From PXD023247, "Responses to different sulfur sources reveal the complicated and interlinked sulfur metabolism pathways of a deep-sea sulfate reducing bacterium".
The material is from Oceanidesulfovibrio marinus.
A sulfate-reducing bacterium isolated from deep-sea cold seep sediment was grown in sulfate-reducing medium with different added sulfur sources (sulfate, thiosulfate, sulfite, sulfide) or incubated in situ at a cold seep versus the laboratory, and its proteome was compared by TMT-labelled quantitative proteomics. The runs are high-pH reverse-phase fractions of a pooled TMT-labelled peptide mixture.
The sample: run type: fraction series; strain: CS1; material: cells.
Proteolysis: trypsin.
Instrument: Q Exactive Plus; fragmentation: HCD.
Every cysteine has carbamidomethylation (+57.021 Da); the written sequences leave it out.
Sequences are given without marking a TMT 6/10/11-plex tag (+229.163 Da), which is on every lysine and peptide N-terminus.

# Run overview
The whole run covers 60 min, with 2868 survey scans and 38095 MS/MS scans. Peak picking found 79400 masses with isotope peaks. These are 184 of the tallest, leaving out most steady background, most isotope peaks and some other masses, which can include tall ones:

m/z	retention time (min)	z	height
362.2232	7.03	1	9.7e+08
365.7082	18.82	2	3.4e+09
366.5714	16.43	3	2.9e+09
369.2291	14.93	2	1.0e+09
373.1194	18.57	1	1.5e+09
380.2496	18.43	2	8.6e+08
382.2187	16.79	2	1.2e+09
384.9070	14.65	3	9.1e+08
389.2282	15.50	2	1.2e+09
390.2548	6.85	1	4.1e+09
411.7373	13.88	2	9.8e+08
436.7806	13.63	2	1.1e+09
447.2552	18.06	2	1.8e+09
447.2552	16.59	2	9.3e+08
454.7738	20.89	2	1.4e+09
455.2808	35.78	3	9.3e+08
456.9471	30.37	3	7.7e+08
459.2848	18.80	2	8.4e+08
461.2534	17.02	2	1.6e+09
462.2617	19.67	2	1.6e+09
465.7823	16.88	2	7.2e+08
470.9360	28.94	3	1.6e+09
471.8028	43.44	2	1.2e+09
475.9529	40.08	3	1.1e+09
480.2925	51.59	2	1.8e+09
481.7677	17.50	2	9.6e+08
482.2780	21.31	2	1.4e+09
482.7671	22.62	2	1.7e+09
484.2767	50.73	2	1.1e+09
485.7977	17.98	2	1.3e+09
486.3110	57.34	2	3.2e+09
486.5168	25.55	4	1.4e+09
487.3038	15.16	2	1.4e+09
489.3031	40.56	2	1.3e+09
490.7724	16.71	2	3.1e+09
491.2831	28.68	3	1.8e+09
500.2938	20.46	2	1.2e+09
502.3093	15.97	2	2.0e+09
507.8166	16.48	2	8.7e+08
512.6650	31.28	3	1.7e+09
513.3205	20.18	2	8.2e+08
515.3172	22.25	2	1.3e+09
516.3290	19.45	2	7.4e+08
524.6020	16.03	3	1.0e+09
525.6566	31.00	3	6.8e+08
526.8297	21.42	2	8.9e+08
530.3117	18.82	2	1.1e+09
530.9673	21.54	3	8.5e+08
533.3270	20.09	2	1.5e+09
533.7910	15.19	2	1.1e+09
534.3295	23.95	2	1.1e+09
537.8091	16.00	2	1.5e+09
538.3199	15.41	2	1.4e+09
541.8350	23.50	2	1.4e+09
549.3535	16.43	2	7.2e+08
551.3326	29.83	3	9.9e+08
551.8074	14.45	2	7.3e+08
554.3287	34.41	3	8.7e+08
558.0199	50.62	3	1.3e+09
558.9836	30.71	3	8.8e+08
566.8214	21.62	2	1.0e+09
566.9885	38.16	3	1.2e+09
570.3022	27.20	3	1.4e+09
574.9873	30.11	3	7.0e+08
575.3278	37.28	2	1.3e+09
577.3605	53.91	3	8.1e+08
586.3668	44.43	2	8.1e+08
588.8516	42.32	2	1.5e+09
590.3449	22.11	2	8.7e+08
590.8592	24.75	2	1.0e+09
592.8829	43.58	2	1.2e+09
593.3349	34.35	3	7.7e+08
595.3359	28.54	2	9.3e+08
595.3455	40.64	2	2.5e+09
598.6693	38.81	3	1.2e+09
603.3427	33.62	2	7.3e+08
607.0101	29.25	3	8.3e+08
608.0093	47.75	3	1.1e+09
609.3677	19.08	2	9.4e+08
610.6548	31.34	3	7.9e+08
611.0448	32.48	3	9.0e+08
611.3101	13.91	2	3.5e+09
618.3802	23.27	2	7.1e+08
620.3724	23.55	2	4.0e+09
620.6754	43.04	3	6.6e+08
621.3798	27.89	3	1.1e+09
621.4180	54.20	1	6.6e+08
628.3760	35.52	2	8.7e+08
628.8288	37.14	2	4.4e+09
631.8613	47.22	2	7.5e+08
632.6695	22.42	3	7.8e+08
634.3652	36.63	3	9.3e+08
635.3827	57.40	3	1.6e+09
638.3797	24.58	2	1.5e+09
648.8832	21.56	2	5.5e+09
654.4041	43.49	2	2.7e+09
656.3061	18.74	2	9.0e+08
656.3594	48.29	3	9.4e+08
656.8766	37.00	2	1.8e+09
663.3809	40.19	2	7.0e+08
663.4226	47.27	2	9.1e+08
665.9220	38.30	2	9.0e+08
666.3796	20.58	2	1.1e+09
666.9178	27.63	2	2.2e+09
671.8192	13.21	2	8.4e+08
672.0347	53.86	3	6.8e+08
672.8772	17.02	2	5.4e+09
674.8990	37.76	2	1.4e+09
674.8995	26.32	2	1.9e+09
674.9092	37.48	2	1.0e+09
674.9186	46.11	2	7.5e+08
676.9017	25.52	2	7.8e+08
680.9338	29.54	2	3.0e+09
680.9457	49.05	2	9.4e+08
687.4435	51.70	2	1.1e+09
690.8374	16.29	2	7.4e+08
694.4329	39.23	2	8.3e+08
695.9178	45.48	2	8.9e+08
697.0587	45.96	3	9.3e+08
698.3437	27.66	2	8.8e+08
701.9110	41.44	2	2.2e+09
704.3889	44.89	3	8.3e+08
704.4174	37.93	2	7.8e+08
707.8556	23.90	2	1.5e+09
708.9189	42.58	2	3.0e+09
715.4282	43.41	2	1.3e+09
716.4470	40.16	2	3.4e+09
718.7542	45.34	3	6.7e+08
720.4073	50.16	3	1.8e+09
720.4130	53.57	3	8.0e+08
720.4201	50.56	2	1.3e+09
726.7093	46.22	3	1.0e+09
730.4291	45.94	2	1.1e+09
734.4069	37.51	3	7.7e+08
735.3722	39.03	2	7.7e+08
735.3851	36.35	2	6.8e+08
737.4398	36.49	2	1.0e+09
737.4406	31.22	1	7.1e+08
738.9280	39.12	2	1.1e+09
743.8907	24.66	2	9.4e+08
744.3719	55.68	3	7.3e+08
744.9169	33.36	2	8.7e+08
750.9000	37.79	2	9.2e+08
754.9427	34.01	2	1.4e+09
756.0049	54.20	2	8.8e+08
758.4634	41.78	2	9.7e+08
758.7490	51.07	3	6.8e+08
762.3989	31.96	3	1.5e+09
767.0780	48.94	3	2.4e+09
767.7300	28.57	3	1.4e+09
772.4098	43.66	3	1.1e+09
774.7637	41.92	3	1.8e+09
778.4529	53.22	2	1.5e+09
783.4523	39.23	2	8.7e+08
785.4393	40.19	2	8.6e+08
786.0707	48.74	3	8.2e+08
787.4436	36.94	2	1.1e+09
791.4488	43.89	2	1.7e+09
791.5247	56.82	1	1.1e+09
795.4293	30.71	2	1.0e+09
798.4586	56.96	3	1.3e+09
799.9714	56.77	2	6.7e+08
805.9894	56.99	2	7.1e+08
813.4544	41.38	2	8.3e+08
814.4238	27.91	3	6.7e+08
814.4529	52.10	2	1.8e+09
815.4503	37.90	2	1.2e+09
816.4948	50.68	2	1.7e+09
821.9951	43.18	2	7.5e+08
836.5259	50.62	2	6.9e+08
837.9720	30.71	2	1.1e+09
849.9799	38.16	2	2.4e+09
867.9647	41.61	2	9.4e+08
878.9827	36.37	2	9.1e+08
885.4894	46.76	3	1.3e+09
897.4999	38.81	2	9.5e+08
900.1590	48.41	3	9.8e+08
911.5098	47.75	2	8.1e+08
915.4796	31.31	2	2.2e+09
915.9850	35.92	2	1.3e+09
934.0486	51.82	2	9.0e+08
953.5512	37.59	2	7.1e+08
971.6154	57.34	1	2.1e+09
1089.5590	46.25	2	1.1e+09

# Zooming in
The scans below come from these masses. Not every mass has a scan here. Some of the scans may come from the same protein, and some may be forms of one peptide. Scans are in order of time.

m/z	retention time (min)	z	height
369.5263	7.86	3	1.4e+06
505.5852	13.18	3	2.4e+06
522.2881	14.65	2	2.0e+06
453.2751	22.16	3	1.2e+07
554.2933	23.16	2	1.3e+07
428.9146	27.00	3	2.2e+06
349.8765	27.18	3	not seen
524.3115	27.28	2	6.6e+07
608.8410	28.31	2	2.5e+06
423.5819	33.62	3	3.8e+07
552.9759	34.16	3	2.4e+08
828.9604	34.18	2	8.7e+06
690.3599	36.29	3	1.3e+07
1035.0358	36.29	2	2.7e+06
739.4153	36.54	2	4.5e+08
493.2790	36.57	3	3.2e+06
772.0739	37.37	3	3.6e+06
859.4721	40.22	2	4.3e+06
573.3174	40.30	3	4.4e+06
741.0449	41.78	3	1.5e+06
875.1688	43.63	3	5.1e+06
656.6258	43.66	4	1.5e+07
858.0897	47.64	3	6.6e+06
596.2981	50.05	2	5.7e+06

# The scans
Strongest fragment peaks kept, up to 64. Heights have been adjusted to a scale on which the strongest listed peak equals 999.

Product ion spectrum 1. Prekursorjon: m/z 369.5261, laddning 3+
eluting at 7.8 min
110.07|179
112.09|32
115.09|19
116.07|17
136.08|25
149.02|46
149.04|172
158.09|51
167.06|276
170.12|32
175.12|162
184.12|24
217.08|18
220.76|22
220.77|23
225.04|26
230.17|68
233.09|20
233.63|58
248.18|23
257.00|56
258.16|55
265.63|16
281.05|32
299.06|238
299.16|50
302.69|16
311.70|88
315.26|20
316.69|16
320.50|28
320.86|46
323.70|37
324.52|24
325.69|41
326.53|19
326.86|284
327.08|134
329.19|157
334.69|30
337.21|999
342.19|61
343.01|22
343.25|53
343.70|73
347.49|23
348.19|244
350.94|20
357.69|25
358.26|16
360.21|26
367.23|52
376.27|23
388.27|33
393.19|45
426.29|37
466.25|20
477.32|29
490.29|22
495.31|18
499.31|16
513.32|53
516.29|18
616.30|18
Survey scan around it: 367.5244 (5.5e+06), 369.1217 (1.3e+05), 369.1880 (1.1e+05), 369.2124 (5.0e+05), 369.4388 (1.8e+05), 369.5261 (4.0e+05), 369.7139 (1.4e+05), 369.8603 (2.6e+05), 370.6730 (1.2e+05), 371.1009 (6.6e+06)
Top hit: LM(ox)SHAM(ox)R, 0.90
From: Protein RecA (recA, A0ABX6NL52)
Fragment matches: y1 175.12 | y3 393.19 | y4 2+ 265.63 | b1 343.25 | b2 490.29 | b4 2+ 357.69 | y1-NH3 158.09 | y2-CH4SO 258.16 | y3-CH4SO 329.19 | y4-CH4SO 466.25 | y4-CH4SO 2+ 233.63 | b2-CH4SO 426.29 | b3-CH4SO 513.32 | a1 315.26 | prec-CH4SO 3+ 348.19 | H immonium 110.07 | R-NH3 immonium 112.09 | tag ion 230.17

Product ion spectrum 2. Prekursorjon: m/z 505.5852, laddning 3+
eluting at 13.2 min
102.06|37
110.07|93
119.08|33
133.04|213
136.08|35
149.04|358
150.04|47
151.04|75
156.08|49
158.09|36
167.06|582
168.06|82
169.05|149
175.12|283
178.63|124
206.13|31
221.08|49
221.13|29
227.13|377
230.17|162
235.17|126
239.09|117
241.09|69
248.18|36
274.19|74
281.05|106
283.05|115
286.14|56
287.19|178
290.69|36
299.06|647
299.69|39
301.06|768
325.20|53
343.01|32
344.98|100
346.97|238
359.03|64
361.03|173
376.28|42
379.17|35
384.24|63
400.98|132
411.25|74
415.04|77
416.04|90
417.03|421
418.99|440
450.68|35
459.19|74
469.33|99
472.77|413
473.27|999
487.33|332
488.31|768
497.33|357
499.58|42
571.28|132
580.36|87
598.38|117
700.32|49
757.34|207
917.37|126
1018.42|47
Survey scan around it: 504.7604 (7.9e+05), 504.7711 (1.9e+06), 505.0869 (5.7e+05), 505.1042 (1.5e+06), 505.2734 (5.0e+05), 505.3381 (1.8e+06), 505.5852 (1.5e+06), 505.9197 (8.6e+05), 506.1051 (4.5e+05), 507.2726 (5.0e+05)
Top hit: GPITCGECHVR, 0.99
From: Acidic cytochrome c3 (DQK91_09060, A0A6P1ZI19)
Fragment matches: y1 175.12 | y2 274.19 | y3 411.25 | y3 2+ 206.13 | y4 571.28 | y4 2+ 286.14 | y5 700.32 | y6 757.34 | y6 2+ 379.17 | y7 917.37 | y7 2+ 459.19 | y8 1018.42 | b1 287.19 | b2 384.24 | b3 497.33 | b4 598.38 | y1-NH3 158.09 | y7-NH3 2+ 450.68 | b4-H2O 580.36 | a3 469.33 | prec-H2O 3+ 499.58 | E immonium 102.06 | H immonium 110.07 | C(cam) immonium 133.04 | tag ion 230.17

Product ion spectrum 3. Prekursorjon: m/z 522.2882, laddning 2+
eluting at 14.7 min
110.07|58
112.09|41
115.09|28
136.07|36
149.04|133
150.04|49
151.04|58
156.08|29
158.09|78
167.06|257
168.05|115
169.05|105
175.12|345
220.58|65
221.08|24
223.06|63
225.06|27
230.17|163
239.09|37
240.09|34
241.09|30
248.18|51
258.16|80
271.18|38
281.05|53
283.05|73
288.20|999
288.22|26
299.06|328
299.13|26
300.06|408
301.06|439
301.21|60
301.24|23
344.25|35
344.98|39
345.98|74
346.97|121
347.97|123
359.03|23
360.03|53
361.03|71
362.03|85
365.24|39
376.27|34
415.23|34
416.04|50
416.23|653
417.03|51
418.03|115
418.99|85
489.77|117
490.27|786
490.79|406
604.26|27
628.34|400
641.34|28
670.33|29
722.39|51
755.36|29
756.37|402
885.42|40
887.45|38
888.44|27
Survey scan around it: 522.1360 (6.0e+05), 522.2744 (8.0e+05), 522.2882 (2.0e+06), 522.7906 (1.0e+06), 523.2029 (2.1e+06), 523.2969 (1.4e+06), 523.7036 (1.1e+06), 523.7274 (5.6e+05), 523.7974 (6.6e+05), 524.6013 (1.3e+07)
Top hit: ADPQDLR, 0.95
From: Protein RecA (recA, A0ABX6NL52)
Fragment matches: y1 175.12 | y2 288.20 | y5 628.34 | b1 301.21 | b2 416.23 | b4 641.34 | b5 756.37 | y1-NH3 158.09 | y2-NH3 271.18 | R-NH3 immonium 112.09 | tag ion 230.17

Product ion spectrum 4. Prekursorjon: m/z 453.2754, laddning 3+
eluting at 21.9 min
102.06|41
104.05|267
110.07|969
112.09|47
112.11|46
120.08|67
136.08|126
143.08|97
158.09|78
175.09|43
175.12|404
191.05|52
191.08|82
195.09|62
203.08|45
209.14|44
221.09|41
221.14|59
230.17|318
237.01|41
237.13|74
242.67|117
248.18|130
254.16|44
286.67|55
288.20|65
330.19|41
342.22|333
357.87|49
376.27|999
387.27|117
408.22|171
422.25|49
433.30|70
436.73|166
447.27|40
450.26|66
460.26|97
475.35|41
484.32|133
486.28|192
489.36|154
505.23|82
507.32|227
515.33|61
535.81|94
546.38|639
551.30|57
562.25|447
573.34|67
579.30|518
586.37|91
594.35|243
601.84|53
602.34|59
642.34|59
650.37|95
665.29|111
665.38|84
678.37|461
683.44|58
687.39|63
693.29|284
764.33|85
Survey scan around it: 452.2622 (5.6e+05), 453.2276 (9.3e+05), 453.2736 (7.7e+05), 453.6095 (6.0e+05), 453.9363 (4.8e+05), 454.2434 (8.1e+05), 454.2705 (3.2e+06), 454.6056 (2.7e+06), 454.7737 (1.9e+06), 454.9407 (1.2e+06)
Top hit: RGESLAQVIR, 0.90
From: V-type ATP synthase beta chain (atpB, A0A6P1ZFP9)
Fragment matches: y1 175.12 | y2 288.20 | y3 387.27 | y4 515.33 | y5 586.37 | b3 2+ 286.67 | b4 2+ 330.19 | b6 2+ 422.25 | b7 2+ 486.28 | b8 2+ 535.81 | y1-NH3 158.09 | b4-NH3 642.34 | prec-H2O 3+ 447.27 | E immonium 102.06 | R-NH3 immonium 112.09 | tag ion 230.17
Another precursor seems to contribute: CDGMASMK, 3+, precursor 453.23. Ions: y1 376.27 | b2 505.23 | y2 507.32 | b3 562.25 | y3 594.35 | y4 665.38 | b4 693.29 | b5 764.33

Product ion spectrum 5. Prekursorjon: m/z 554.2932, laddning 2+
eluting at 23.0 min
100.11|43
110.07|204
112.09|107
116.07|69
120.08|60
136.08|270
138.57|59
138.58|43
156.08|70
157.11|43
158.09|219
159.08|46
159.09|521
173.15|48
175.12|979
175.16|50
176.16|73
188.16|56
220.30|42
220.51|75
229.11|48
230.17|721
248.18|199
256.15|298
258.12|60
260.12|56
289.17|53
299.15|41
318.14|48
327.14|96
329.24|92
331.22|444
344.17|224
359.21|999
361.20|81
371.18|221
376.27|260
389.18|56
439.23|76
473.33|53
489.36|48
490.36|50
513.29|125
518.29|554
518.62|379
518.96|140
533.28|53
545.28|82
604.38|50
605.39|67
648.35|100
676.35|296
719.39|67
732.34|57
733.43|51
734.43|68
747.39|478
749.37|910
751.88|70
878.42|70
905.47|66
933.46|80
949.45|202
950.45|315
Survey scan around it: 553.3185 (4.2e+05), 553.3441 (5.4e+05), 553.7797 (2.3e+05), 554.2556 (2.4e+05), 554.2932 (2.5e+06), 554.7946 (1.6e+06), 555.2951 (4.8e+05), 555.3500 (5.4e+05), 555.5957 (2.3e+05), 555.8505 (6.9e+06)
Top hit: EPGYAWR, 0.98
From: DUF1566 domain-containing protein (E8L03_07880, A0ABX6NE36)
Fragment matches: y1 175.12 | y2 361.20 | y6 749.37 | b1 359.21 | b3 513.29 | b4 676.35 | b5 747.39 | b6 933.46 | y1-H2O 157.11 | y1-NH3 158.09 | y2-NH3 344.17 | y6-NH3 732.34 | a1 331.22 | a4 648.35 | a5 719.39 | a6 905.47 | prec-H2O 2+ 545.28 | AW internal 258.12 | PGY internal 318.14 | PGYA internal 389.18 | R-NH3 immonium 112.09 | Y immonium 136.08 | W immonium 159.09 | tag ion 230.17

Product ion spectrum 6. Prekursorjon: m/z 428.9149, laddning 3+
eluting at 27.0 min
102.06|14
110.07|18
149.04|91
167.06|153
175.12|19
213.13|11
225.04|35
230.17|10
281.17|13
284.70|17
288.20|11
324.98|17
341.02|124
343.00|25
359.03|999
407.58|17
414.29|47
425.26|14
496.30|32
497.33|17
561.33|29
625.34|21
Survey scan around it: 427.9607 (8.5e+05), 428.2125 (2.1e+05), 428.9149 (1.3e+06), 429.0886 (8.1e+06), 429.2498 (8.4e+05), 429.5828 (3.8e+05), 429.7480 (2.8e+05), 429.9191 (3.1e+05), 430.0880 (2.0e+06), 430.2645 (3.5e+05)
Top hit: LAM(ox)VEAHLR, 0.90
From: Aldo/keto reductase (E8L03_07245, A0ABX6NDQ0)
Fragment matches: y1 175.12 | y2 288.20 | y3 425.26 | y3 2+ 213.13 | y4 496.30 | y5 625.34 | b2 414.29 | b3 561.33 | prec-CH4SO 3+ 407.58 | E immonium 102.06 | H immonium 110.07 | tag ion 230.17

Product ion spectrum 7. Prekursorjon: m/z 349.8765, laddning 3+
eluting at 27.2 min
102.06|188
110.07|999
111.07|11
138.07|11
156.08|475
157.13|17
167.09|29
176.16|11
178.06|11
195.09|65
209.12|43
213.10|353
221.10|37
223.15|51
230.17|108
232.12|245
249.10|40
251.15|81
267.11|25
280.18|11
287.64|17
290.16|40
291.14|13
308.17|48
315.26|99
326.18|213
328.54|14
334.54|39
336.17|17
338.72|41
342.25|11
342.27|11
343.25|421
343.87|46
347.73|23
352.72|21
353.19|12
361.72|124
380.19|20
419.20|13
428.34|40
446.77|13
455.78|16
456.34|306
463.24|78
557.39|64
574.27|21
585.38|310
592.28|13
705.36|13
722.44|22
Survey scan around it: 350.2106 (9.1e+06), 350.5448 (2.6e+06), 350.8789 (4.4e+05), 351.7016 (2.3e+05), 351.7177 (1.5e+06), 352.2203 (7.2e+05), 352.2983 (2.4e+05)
Top hit: LLEHLGH, 0.99
From: Protein RecA (recA, A0ABX6NL52)
Fragment matches: y1 156.08 | y2 213.10 | y3 326.18 | y4 463.24 | y4 2+ 232.12 | y5 592.28 | y6 705.36 | y6 2+ 353.19 | b1 343.25 | b2 456.34 | b3 585.38 | b4 722.44 | b4 2+ 361.72 | b6 2+ 446.77 | y1-H2O 138.07 | y2-H2O 195.09 | y3-H2O 308.17 | y5-H2O 574.27 | y5-H2O 2+ 287.64 | b4-H2O 2+ 352.72 | a1 315.26 | a2 428.34 | a3 557.39 | prec-H2O 3+ 343.87 | HL-CO internal 223.15 | EH-H2O internal 249.10 | HL internal 251.15 | EH internal 267.11 | LEH internal 380.19 | E immonium 102.06 | H immonium 110.07 | tag ion 230.17

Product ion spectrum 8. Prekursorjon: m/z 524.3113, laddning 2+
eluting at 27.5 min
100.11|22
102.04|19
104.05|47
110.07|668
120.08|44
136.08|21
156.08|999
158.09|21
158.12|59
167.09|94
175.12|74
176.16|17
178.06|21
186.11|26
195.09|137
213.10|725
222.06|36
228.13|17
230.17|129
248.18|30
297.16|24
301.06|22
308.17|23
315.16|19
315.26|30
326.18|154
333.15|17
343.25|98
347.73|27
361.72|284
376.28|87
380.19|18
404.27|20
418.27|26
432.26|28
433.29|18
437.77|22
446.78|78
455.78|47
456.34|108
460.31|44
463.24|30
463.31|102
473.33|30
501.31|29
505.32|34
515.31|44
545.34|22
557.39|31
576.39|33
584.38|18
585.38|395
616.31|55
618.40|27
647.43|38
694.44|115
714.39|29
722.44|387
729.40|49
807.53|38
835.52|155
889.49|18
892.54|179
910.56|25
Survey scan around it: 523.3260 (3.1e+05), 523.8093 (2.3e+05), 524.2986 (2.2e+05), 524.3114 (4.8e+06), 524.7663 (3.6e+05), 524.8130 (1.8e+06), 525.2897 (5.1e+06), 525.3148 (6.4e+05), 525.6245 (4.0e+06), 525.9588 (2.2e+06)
The same neutral mass as scan 7, in a different charge state and at about the same time. The peaks in common include that scan's b3, b4, b4 2+, b6 2+, y1, y2, y3 and y4.
Top hit: LLEHLGH, 0.98
From: Protein RecA (recA, A0ABX6NL52)
Fragment matches: y1 156.08 | y2 213.10 | y3 326.18 | y4 463.24 | b1 343.25 | b2 456.34 | b3 585.38 | b4 722.44 | b4 2+ 361.72 | b5 835.52 | b5 2+ 418.27 | b6 892.54 | b6 2+ 446.78 | y2-H2O 195.09 | y3-H2O 308.17 | b6-H2O 2+ 437.77 | a1 315.26 | a3 557.39 | a4 694.44 | a5 807.53 | prec-H2O 2+ 515.31 | LEH internal 380.19 | H immonium 110.07 | tag ion 230.17

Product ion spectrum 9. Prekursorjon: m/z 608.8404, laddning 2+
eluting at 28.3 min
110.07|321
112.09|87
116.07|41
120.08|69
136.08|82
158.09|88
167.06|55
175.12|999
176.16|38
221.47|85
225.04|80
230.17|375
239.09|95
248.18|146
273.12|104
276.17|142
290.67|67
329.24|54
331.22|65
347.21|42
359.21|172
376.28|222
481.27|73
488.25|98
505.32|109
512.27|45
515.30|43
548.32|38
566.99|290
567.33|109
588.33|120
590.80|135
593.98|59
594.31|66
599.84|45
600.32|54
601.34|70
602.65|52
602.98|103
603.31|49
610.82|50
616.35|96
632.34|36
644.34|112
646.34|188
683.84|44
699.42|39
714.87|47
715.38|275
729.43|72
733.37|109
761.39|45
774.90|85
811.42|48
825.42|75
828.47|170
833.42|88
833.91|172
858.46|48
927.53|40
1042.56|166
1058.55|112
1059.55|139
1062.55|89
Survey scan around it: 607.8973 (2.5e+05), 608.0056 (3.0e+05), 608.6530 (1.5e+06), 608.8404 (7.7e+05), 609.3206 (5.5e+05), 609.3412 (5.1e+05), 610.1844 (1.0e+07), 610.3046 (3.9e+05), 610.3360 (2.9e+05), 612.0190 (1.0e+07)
Top hit: EELNLVDR, 0.99
From: Aldo/keto reductase (E8L03_07245, A0ABX6NDQ0)
Fragment matches: y1 175.12 | y6 729.43 | y7 858.46 | b1 359.21 | b2 488.25 | b3 601.34 | b4 715.38 | b5 828.47 | b6 927.53 | b7 1042.56 | y1-NH3 158.09 | y2-NH3 273.12 | a1 331.22 | prec-H2O 2+ 599.84 | prec-NH3 2+ 600.32 | R-NH3 immonium 112.09 | tag ion 230.17

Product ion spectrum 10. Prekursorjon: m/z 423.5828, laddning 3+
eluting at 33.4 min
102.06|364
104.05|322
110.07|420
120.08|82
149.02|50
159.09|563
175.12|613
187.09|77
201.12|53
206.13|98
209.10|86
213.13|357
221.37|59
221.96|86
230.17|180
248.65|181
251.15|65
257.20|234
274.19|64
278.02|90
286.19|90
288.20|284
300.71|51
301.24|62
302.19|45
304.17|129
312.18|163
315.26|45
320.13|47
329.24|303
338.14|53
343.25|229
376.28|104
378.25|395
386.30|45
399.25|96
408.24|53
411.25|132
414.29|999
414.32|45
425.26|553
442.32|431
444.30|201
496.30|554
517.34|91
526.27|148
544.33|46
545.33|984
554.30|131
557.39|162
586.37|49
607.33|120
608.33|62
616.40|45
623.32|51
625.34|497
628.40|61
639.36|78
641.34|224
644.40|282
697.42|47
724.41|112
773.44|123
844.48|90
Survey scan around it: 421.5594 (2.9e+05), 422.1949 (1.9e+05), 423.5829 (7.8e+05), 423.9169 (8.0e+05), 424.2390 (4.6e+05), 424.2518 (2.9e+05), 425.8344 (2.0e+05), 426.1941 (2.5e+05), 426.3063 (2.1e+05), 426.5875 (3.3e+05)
Against scan 6, the neutral mass is about 16.00 Da lighter. The peaks in common include scan 6's b2, y1, y2, y3, y3 2+, y4 and y5. Moved by the same mass: scan 6's b3 to 545.33.
Top hit: LAMVEAHLR, 0.99
From: Aldo/keto reductase (E8L03_07245, A0ABX6NDQ0)
Fragment matches: y1 175.12 | y2 288.20 | y3 425.26 | y3 2+ 213.13 | y4 496.30 | y4 2+ 248.65 | y5 625.34 | y6 724.41 | b1 343.25 | b2 414.29 | b3 545.33 | b4 644.40 | b5 773.44 | b6 844.48 | y3-NH3 408.24 | y5-H2O 607.33 | y5-H2O 2+ 304.17 | a1 315.26 | a2 386.30 | a3 517.34 | a4 616.40 | AH internal 209.10 | HL internal 251.15 | EAH-H2O internal 320.13 | EAH internal 338.14 | E immonium 102.06 | M immonium 104.05 | H immonium 110.07 | tag ion 230.17

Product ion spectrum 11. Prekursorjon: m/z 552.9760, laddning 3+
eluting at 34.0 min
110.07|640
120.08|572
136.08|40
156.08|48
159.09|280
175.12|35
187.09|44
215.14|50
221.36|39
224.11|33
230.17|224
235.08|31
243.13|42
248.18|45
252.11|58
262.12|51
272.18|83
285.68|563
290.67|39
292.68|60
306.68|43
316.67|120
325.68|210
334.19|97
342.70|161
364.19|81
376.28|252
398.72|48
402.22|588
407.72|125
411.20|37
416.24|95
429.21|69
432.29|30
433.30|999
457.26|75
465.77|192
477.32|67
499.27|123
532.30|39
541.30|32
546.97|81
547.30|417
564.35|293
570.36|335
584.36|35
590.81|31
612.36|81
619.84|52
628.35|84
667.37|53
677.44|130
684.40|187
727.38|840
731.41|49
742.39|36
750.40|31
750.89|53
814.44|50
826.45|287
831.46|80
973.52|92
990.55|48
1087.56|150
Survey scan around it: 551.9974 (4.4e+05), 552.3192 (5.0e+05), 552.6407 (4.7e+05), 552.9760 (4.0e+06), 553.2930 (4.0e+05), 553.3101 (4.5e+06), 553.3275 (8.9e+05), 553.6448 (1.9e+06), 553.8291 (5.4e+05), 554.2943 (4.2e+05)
Top hit: GDPIDVFNHGK, 0.99
From: NAD-dependent epimerase (E8L03_14295, A0ABX6NK30)
Fragment matches: y1 376.28 | y2 433.30 | y3 570.36 | y3 2+ 285.68 | y4 684.40 | y4 2+ 342.70 | y5 831.46 | y5 2+ 416.24 | y6 2+ 465.77 | y9 2+ 628.35 | b2 402.22 | b3 499.27 | b4 612.36 | b5 727.38 | b6 826.45 | b7 973.52 | b8 1087.56 | y4-NH3 667.37 | y4-NH3 2+ 334.19 | y5-NH3 814.44 | y5-NH3 2+ 407.72 | y6-NH3 2+ 457.26 | y9-NH3 2+ 619.84 | a4 584.36 | prec-H2O 3+ 546.97 | prec-NH3 3+ 547.30 | NH-CO internal 224.11 | NH internal 252.11 | FN internal 262.12 | H immonium 110.07 | F immonium 120.08 | tag ion 230.17

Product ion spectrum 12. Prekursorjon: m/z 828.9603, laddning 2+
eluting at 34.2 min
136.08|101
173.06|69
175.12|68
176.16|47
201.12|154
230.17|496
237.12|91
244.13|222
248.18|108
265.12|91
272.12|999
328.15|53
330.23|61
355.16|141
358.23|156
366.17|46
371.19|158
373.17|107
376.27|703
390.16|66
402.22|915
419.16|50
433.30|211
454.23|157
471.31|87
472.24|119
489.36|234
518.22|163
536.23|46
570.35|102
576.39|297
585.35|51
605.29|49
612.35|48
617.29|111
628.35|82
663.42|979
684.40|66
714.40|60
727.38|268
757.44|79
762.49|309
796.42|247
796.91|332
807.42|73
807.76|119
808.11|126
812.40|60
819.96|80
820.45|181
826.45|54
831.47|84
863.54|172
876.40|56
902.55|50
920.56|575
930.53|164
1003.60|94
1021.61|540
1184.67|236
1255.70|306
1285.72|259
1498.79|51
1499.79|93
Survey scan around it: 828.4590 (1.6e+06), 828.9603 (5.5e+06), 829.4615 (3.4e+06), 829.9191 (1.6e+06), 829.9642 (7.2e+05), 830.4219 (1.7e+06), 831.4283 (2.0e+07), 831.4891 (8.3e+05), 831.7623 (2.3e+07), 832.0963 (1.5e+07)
The same neutral mass as scan 11, in a different charge state and at about the same time. Shared peaks include that scan's b5, b6, y1, y2, y3, y4, y5 and y9 2+.
Top hit: GDPIDVFNHGK, 0.99
From: NAD-dependent epimerase (E8L03_14295, A0ABX6NK30)
Fragment matches: y1 376.27 | y2 433.30 | y3 570.35 | y4 684.40 | y5 831.47 | y6 930.53 | y9 1255.70 | y9 2+ 628.35 | b2 402.22 | b4 612.35 | b5 727.38 | b6 826.45 | prec-H2O 2+ 819.96 | prec-NH3 2+ 820.45 | tag ion 230.17

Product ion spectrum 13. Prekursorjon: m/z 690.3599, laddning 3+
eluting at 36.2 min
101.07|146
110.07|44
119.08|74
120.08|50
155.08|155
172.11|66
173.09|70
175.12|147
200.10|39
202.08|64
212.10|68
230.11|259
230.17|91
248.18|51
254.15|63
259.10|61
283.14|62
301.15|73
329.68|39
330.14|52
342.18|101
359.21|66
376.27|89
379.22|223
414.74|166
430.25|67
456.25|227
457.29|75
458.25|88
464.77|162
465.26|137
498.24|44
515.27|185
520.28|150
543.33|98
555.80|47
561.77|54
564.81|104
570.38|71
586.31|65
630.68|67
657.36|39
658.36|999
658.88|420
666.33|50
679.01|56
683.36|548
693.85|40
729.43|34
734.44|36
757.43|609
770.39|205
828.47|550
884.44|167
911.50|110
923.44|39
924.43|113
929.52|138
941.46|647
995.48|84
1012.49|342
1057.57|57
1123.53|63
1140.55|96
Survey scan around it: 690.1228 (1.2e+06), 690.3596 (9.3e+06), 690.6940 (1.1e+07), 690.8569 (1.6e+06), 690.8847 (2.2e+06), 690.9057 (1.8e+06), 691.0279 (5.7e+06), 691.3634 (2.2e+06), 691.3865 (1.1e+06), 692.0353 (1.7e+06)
Top hit: EALDVATQAGNSPAGPWR, 0.99
From: DUF1566 domain-containing protein (E8L03_07880, A0ABX6NE36)
Fragment matches: y1 175.12 | y3 458.25 | y4 515.27 | y5 586.31 | y6 683.36 | y6 2+ 342.18 | y7 770.39 | y8 884.44 | y9 941.46 | y10 1012.49 | y11 1140.55 | b1 359.21 | b2 430.25 | b3 543.33 | b4 658.36 | b5 757.43 | b6 828.47 | b7 929.52 | b8 1057.57 | y4-NH3 498.24 | y6-NH3 666.33 | y9-H2O 923.44 | y9-NH3 924.43 | y10-NH3 995.48 | y11-NH3 1123.53 | y11-H2O 2+ 561.77 | b7-H2O 911.50 | a5 729.43 | GP internal 155.08 | QA-CO internal 172.11 | AT internal 173.09 | QA internal 200.10 | NS internal 202.08 | TQ-H2O internal 212.10 | TQ internal 230.11 | GNS internal 259.10 | ATQ-H2O internal 283.14 | ATQ internal 301.15 | AGNS internal 330.14 | Q immonium 101.07 | tag ion 230.17

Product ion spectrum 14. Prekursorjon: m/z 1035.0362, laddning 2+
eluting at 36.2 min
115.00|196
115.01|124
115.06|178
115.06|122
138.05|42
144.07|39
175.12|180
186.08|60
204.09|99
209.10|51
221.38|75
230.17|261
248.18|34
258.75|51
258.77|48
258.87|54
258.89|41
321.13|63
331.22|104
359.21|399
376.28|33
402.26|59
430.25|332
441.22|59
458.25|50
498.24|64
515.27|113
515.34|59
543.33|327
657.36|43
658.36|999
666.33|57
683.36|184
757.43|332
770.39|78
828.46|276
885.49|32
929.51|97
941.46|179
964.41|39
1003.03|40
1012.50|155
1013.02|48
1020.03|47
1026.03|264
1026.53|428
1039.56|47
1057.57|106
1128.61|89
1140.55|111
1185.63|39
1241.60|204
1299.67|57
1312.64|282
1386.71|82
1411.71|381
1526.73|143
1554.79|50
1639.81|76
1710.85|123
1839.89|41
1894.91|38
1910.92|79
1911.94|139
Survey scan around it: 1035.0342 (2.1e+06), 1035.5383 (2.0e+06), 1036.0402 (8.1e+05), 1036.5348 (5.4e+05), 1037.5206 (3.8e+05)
The same neutral mass as scan 13, at another charge and at about the same time. Recurring here: that scan's y1, y3, y4, y6, y7, y9, y10 and y11.
Top hit: EALDVATQAGNSPAGPWR, 0.99
From: DUF1566 domain-containing protein (E8L03_07880, A0ABX6NE36)
Fragment matches: y1 175.12 | y3 458.25 | y4 515.27 | y6 683.36 | y7 770.39 | y9 941.46 | y10 1012.50 | y11 1140.55 | y12 1241.60 | y13 1312.64 | y14 1411.71 | y15 1526.73 | y16 1639.81 | y17 1710.85 | b1 359.21 | b2 430.25 | b3 543.33 | b4 658.36 | b5 757.43 | b6 828.46 | b7 929.51 | b8 1057.57 | b9 1128.61 | b10 1185.63 | b11 1299.67 | b12 1386.71 | b14 1554.79 | y3-NH3 441.22 | y4-NH3 498.24 | y6-NH3 666.33 | b8-H2O 1039.56 | a1 331.22 | a2 402.26 | a3 515.34 | prec-H2O 2+ 1026.03 | prec-NH3 2+ 1026.53 | tag ion 230.17

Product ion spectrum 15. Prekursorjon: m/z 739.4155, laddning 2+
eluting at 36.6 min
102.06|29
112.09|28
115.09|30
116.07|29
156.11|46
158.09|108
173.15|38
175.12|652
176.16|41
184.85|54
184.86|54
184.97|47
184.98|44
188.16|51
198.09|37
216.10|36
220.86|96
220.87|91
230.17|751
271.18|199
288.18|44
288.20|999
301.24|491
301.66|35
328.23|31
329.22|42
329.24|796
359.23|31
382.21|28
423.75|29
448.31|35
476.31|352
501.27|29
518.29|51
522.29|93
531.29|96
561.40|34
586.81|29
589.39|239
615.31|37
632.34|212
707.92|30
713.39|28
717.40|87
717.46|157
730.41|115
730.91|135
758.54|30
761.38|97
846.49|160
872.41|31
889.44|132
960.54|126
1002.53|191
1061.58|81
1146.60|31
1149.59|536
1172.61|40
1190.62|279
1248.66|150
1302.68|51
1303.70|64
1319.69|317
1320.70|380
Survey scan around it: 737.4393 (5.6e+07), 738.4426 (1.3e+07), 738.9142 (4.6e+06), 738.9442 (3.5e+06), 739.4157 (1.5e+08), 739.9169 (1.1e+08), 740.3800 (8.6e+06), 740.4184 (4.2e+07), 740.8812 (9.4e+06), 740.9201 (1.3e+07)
Top hit: VFLQENTELR, 0.99
From: Protein RecA (recA, A0ABX6NL52)
Fragment matches: y1 175.12 | y2 288.20 | y4 518.29 | y5 632.34 | y6 761.38 | y7 889.44 | y8 1002.53 | y9 1149.59 | b1 329.24 | b2 476.31 | b3 589.39 | b5 846.49 | b6 960.54 | b7 1061.58 | b8 1190.62 | b9 1303.70 | y1-NH3 158.09 | y2-NH3 271.18 | y4-NH3 501.27 | y5-NH3 615.31 | y7-NH3 872.41 | b8-H2O 1172.61 | a1 301.24 | a2 448.31 | a3 561.40 | prec-H2O 2+ 730.41 | prec-NH3 2+ 730.91 | NT-H2O internal 198.09 | NT internal 216.10 | E immonium 102.06 | R-NH3 immonium 112.09 | tag ion 230.17

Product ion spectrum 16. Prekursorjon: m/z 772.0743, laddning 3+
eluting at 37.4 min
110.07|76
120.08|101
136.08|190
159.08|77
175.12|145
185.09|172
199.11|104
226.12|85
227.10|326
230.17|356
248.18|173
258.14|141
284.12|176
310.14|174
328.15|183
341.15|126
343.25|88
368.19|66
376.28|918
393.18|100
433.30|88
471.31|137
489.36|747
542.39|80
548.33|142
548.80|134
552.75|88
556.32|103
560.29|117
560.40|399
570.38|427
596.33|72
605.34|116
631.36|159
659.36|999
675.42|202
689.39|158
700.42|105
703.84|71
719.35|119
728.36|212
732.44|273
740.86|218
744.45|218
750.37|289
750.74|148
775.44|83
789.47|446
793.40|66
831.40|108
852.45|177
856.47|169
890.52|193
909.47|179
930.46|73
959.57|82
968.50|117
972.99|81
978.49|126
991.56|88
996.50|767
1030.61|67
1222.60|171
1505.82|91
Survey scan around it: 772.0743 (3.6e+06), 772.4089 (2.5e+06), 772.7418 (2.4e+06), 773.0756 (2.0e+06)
Top hit: IGTMGYGSPETTTGGN(deam)ALK, 0.99
From: Protein RecA (recA, A0ABX6NL52)
Fragment matches: y1 376.28 | y2 489.36 | y3 560.40 | y4 675.42 | y5 732.44 | y6 789.47 | y7 890.52 | y8 991.56 | b1 343.25 | b5 689.39 | b6 852.45 | b7 909.47 | b8 996.50 | b10 1222.60 | y3-H2O 542.39 | b8-H2O 978.49 | a8 968.50 | GT internal 159.08 | SP internal 185.09 | PE-CO internal 199.11 | PE internal 227.10 | PET-H2O internal 310.14 | PET internal 328.15 | Y immonium 136.08 | tag ion 230.17

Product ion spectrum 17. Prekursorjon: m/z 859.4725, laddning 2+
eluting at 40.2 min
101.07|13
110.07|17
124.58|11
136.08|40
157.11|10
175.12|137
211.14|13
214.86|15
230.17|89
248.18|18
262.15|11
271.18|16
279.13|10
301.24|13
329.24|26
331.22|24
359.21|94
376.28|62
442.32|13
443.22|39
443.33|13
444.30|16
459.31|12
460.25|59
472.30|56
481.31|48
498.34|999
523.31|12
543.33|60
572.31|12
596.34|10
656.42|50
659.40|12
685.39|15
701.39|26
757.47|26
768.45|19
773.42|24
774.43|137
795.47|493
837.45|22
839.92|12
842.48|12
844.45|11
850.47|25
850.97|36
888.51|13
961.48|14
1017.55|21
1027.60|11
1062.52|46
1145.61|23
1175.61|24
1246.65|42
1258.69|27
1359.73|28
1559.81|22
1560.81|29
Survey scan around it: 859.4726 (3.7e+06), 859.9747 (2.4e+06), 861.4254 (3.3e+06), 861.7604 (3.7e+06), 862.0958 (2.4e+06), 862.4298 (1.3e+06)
Top hit: EIAITMEQIPSTR, 0.99
From: V-type ATP synthase beta chain (atpB, A0A6P1ZFP9)
Fragment matches: y1 175.12 | y4 460.25 | y6 701.39 | y8 961.48 | y9 1062.52 | y10 1175.61 | y11 1246.65 | y12 1359.73 | b1 359.21 | b2 472.30 | b3 543.33 | b4 656.42 | b5 757.47 | b6 888.51 | b7 1017.55 | b8 1145.61 | b9 1258.69 | y1-H2O 157.11 | y4-NH3 443.22 | a1 331.22 | a2 444.30 | prec-H2O 2+ 850.47 | Q immonium 101.07 | tag ion 230.17 | prec-H2O 2+ isotope 850.97

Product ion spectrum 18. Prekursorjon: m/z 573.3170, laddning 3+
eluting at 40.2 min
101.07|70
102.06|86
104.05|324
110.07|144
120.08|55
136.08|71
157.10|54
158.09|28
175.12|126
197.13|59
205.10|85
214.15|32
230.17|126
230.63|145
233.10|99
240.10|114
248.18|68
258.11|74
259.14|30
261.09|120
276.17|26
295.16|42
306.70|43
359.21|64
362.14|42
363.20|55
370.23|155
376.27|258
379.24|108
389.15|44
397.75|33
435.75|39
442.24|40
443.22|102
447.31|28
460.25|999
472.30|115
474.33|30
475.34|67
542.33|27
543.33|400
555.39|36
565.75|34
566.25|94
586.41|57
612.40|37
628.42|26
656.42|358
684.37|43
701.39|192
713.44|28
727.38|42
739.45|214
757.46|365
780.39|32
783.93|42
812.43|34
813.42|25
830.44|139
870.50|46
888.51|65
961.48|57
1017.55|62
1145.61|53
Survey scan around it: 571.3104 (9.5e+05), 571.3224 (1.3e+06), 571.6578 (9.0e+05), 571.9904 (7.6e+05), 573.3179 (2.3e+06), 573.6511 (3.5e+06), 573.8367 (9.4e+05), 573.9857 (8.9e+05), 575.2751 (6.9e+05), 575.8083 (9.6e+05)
Same neutral mass as scan 17, in a different charge state and at about the same time. Shared peaks include that scan's b5, b6, b7, b8, y1, y4, y6 and y8.
Top hit: EIAITMEQIPSTR, 0.99
From: V-type ATP synthase beta chain (atpB, A0A6P1ZFP9)
Fragment matches: y1 175.12 | y2 276.17 | y3 363.20 | y4 460.25 | y4 2+ 230.63 | y6 701.39 | y7 830.44 | y8 961.48 | b1 359.21 | b2 472.30 | b3 543.33 | b4 656.42 | b5 757.46 | b6 888.51 | b7 1017.55 | b8 1145.61 | y1-NH3 158.09 | y2-NH3 259.14 | y4-H2O 442.24 | y4-NH3 443.22 | y6-NH3 684.37 | y7-H2O 812.43 | b5-H2O 739.45 | b6-H2O 870.50 | a4 628.42 | TM-CO internal 205.10 | TM internal 233.10 | EQ-H2O internal 240.10 | EQ internal 258.11 | ME internal 261.09 | TME internal 362.14 | MEQ internal 389.15 | Q immonium 101.07 | E immonium 102.06 | M immonium 104.05 | tag ion 230.17

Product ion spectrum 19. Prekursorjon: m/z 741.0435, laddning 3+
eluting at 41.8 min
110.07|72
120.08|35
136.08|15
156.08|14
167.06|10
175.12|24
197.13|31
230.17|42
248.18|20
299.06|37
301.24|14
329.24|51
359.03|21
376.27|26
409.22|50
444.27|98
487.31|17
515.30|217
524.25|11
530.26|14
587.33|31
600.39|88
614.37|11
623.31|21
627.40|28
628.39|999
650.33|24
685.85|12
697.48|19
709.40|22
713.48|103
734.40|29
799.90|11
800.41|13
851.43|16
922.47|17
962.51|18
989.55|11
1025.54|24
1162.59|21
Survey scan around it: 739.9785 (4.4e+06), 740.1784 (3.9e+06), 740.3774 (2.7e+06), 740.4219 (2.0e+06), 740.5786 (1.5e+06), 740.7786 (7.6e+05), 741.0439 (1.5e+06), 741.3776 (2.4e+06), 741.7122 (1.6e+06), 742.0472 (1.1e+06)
Top hit: GGTAAFIDAEHALDVN(deam)YAR, 0.99
From: Protein RecA (recA, A0ABX6NL52)
Fragment matches: y1 175.12 | y3 409.22 | y4 524.25 | y5 623.31 | y7 851.43 | y8 922.47 | y9 2+ 530.26 | b5 587.33 | b6 734.40 | b8 962.51 | b10 1162.59 | b11 2+ 650.33 | b12 2+ 685.85 | b14 2+ 799.90 | H immonium 110.07 | F immonium 120.08 | Y immonium 136.08 | tag ion 230.17 | b14 2+ isotope 800.41

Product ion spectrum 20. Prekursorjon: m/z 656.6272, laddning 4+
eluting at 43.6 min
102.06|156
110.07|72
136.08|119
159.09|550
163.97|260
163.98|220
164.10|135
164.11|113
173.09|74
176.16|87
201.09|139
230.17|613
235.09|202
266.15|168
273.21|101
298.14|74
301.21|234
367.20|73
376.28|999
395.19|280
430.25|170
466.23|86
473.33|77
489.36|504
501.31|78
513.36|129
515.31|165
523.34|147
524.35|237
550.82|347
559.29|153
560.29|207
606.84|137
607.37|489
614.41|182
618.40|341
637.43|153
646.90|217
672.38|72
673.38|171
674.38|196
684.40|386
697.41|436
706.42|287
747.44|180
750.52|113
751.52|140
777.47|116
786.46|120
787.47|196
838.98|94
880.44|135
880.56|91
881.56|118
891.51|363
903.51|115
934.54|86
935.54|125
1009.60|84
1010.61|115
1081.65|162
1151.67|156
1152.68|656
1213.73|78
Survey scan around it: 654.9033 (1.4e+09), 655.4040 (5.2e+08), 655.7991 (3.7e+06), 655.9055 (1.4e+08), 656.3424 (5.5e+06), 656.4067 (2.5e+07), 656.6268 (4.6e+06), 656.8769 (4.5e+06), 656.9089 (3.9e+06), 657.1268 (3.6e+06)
Top hit: LLEHLGHALPTPPAEAEELK, 0.99
From: Protein RecA (recA, A0ABX6NL52)
Fragment matches: y1 376.28 | y2 489.36 | y3 618.40 | y4 747.44 | y9 2+ 606.84 | b7 2+ 515.31 | b8 2+ 550.82 | b9 1213.73 | b9 2+ 607.37 | b11 2+ 706.42 | b14 2+ 838.98 | b15 2+ 903.51 | b11-H2O 2+ 697.41 | PPA internal 266.15 | PAE internal 298.14 | TPPA internal 367.20 | PPAE internal 395.19 | PPAEA internal 466.23 | E immonium 102.06 | H immonium 110.07 | tag ion 230.17

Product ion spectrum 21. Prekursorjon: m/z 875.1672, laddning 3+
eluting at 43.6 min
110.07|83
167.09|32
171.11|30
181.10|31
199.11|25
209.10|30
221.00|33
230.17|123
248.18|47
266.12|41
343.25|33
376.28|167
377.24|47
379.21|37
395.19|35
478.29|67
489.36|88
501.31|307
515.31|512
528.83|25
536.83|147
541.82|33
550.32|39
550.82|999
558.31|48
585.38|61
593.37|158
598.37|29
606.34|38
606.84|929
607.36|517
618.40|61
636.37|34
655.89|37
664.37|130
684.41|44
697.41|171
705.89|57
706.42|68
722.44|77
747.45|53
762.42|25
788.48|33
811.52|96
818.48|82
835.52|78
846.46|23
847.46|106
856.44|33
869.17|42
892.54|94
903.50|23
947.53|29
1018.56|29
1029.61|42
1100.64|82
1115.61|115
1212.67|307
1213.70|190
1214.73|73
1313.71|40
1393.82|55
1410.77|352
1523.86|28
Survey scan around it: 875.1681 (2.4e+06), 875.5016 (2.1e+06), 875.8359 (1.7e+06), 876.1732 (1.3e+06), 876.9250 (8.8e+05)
Same neutral mass as scan 20, in a different charge state and at about the same time. Shared peaks include scan 20's b9 2+, b11 2+, b15 2+, y1, y2, y3, y4 and y9 2+.
Top hit: LLEHLGHALPTPPAEAEELK, 0.99
From: Protein RecA (recA, A0ABX6NL52)
Fragment matches: y1 376.28 | y2 489.36 | y3 618.40 | y4 747.45 | y5 818.48 | y6 947.53 | y7 1018.56 | y8 1115.61 | y8 2+ 558.31 | y9 1212.67 | y9 2+ 606.84 | y10 1313.71 | y11 1410.77 | y11 2+ 705.89 | y12 1523.86 | y12 2+ 762.42 | b1 343.25 | b3 585.38 | b4 722.44 | b5 835.52 | b6 892.54 | b7 1029.61 | b7 2+ 515.31 | b8 1100.64 | b8 2+ 550.82 | b9 2+ 607.36 | b10 2+ 655.89 | b11 2+ 706.42 | b15 2+ 903.50 | b8-H2O 2+ 541.82 | b11-H2O 1393.82 | b11-H2O 2+ 697.41 | prec-H2O 3+ 869.17 | LG internal 171.11 | PT-H2O internal 181.10 | PT internal 199.11 | HA internal 209.10 | GHA internal 266.12 | LGHA internal 379.21 | PPAE internal 395.19 | H immonium 110.07 | tag ion 230.17

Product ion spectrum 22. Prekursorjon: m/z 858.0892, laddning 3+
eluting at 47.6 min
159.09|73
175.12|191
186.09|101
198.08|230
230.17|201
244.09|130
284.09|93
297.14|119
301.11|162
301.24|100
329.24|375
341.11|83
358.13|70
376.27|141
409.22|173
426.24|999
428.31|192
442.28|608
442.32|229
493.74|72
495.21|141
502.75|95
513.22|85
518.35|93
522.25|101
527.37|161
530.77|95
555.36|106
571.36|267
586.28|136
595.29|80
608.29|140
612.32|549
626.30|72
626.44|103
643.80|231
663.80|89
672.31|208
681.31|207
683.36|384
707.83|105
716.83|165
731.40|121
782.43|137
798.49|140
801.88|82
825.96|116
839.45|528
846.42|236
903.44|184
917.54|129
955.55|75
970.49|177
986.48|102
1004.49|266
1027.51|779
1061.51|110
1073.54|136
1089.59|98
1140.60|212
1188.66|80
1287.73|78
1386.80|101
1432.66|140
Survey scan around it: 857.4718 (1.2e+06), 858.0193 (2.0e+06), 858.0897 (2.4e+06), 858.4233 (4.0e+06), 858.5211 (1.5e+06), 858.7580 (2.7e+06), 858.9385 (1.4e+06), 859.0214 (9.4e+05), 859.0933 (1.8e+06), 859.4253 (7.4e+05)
Top hit: VIECDGTGQDGALGMGVAWPGPR, 0.99
From: DUF1566 domain-containing protein (E8L03_07880, A0ABX6NE36)
Fragment matches: y1 175.12 | y4 426.24 | y5 612.32 | y6 683.36 | y7 782.43 | y8 839.45 | y9 970.49 | y10 1027.51 | y11 1140.60 | b1 329.24 | b2 442.32 | b3 571.36 | b4 731.40 | b5 846.42 | b6 903.44 | b7 1004.49 | b8 1061.51 | b12 1432.66 | y4-NH3 409.22 | y5-NH3 595.29 | b7-H2O 986.48 | a1 301.24 | GQ internal 186.09 | QD internal 244.09 | GQD internal 301.11 | GQDG internal 358.13 | W immonium 159.09 | tag ion 230.17

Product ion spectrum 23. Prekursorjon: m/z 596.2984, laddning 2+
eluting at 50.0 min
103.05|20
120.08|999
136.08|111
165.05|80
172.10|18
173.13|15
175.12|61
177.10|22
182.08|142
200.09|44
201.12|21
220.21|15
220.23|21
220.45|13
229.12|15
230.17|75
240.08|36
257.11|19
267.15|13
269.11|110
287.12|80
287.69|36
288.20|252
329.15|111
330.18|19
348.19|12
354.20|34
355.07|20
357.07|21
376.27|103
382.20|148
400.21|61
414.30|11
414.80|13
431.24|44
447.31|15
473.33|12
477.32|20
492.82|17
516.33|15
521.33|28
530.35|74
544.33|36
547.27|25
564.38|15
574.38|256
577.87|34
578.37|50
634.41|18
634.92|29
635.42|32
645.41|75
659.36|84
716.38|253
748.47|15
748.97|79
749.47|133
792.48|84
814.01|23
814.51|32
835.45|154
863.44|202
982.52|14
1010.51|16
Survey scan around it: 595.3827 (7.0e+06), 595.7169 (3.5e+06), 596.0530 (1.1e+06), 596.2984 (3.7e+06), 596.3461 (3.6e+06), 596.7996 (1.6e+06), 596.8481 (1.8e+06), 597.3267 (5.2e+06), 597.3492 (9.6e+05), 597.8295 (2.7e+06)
Top hit: SNLDGFFY, 0.99
From: NAD-dependent epimerase (E8L03_14295, A0ABX6NK30)
Fragment matches: y1 182.08 | y2 329.15 | b2 431.24 | b3 544.33 | b4 659.36 | b5 716.38 | b6 863.44 | b7 1010.51 | a3 516.33 | a6 835.45 | a7 982.52 | LD-CO internal 201.12 | LD internal 229.12 | F immonium 120.08 | Y immonium 136.08 | tag ion 230.17

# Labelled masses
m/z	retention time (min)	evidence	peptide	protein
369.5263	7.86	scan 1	LM(ox)SHAM(ox)R	recA
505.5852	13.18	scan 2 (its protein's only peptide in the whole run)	GPITCGECHVR	Acidic cytochrome c3 (A0A6P1ZI19) (rests on one peptide)
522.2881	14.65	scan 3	ADPQDLR	recA
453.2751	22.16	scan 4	RGESLAQVIR	atpB
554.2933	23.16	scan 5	EPGYAWR	DUF1566 domain-containing protein (A0ABX6NE36)
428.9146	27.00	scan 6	LAM(ox)VEAHLR	Aldo/keto reductase (A0ABX6NDQ0)
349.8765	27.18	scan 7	LLEHLGH	recA
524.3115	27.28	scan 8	LLEHLGH	recA
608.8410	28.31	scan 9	EELNLVDR	Aldo/keto reductase (A0ABX6NDQ0)
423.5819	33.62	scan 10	LAMVEAHLR	Aldo/keto reductase (A0ABX6NDQ0)
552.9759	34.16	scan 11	GDPIDVFNHGK	NAD-dependent epimerase (A0ABX6NK30)
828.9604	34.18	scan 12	GDPIDVFNHGK	NAD-dependent epimerase (A0ABX6NK30)
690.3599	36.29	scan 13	EALDVATQAGNSPAGPWR	DUF1566 domain-containing protein (A0ABX6NE36)
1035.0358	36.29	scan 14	EALDVATQAGNSPAGPWR	DUF1566 domain-containing protein (A0ABX6NE36)
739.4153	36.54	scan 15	VFLQENTELR	recA
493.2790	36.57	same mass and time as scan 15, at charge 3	VFLQENTELR	recA
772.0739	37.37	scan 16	IGTMGYGSPETTTGGN(deam)ALK	recA
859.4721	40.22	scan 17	EIAITMEQIPSTR	atpB
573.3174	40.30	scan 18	EIAITMEQIPSTR	atpB
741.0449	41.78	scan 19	GGTAAFIDAEHALDVN(deam)YAR	recA
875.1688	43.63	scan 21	LLEHLGHALPTPPAEAEELK	recA
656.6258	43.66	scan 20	LLEHLGHALPTPPAEAEELK	recA
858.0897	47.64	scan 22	VIECDGTGQDGALGMGVAWPGPR	DUF1566 domain-containing protein (A0ABX6NE36)
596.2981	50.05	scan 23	SNLDGFFY	NAD-dependent epimerase (A0ABX6NK30)

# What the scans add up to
- Scans 1, 3, 7, 8, 15, 16, 19, 20 and 21: 7 peptides of Protein RecA (recA, A0ABX6NL52). These scans cover residues 6-12, 93-111, 176-182, 205-223, 314-323 and 330-349 of its 355 residues.
- Scans 4, 17 and 18: 2 peptides of V-type ATP synthase beta chain (atpB, A0A6P1ZFP9). These scans cover residues 35-44 and 248-260 of its 434 residues.
- Scans 5, 13, 14 and 22: 3 peptides of DUF1566 domain-containing protein (E8L03_07880, A0ABX6NE36). These scans cover residues 142-148, 192-214 and 249-266 of its 343 residues.
- Scans 6, 9 and 10: 2 peptides of Aldo/keto reductase (E8L03_07245, A0ABX6NDQ0). These scans cover residues 276-283 and 389-397 of its 400 residues.
- Scans 11, 12 and 23: 2 peptides of NAD-dependent epimerase (E8L03_14295, A0ABX6NK30). These scans cover residues 102-109 and 204-214 of its 336 residues.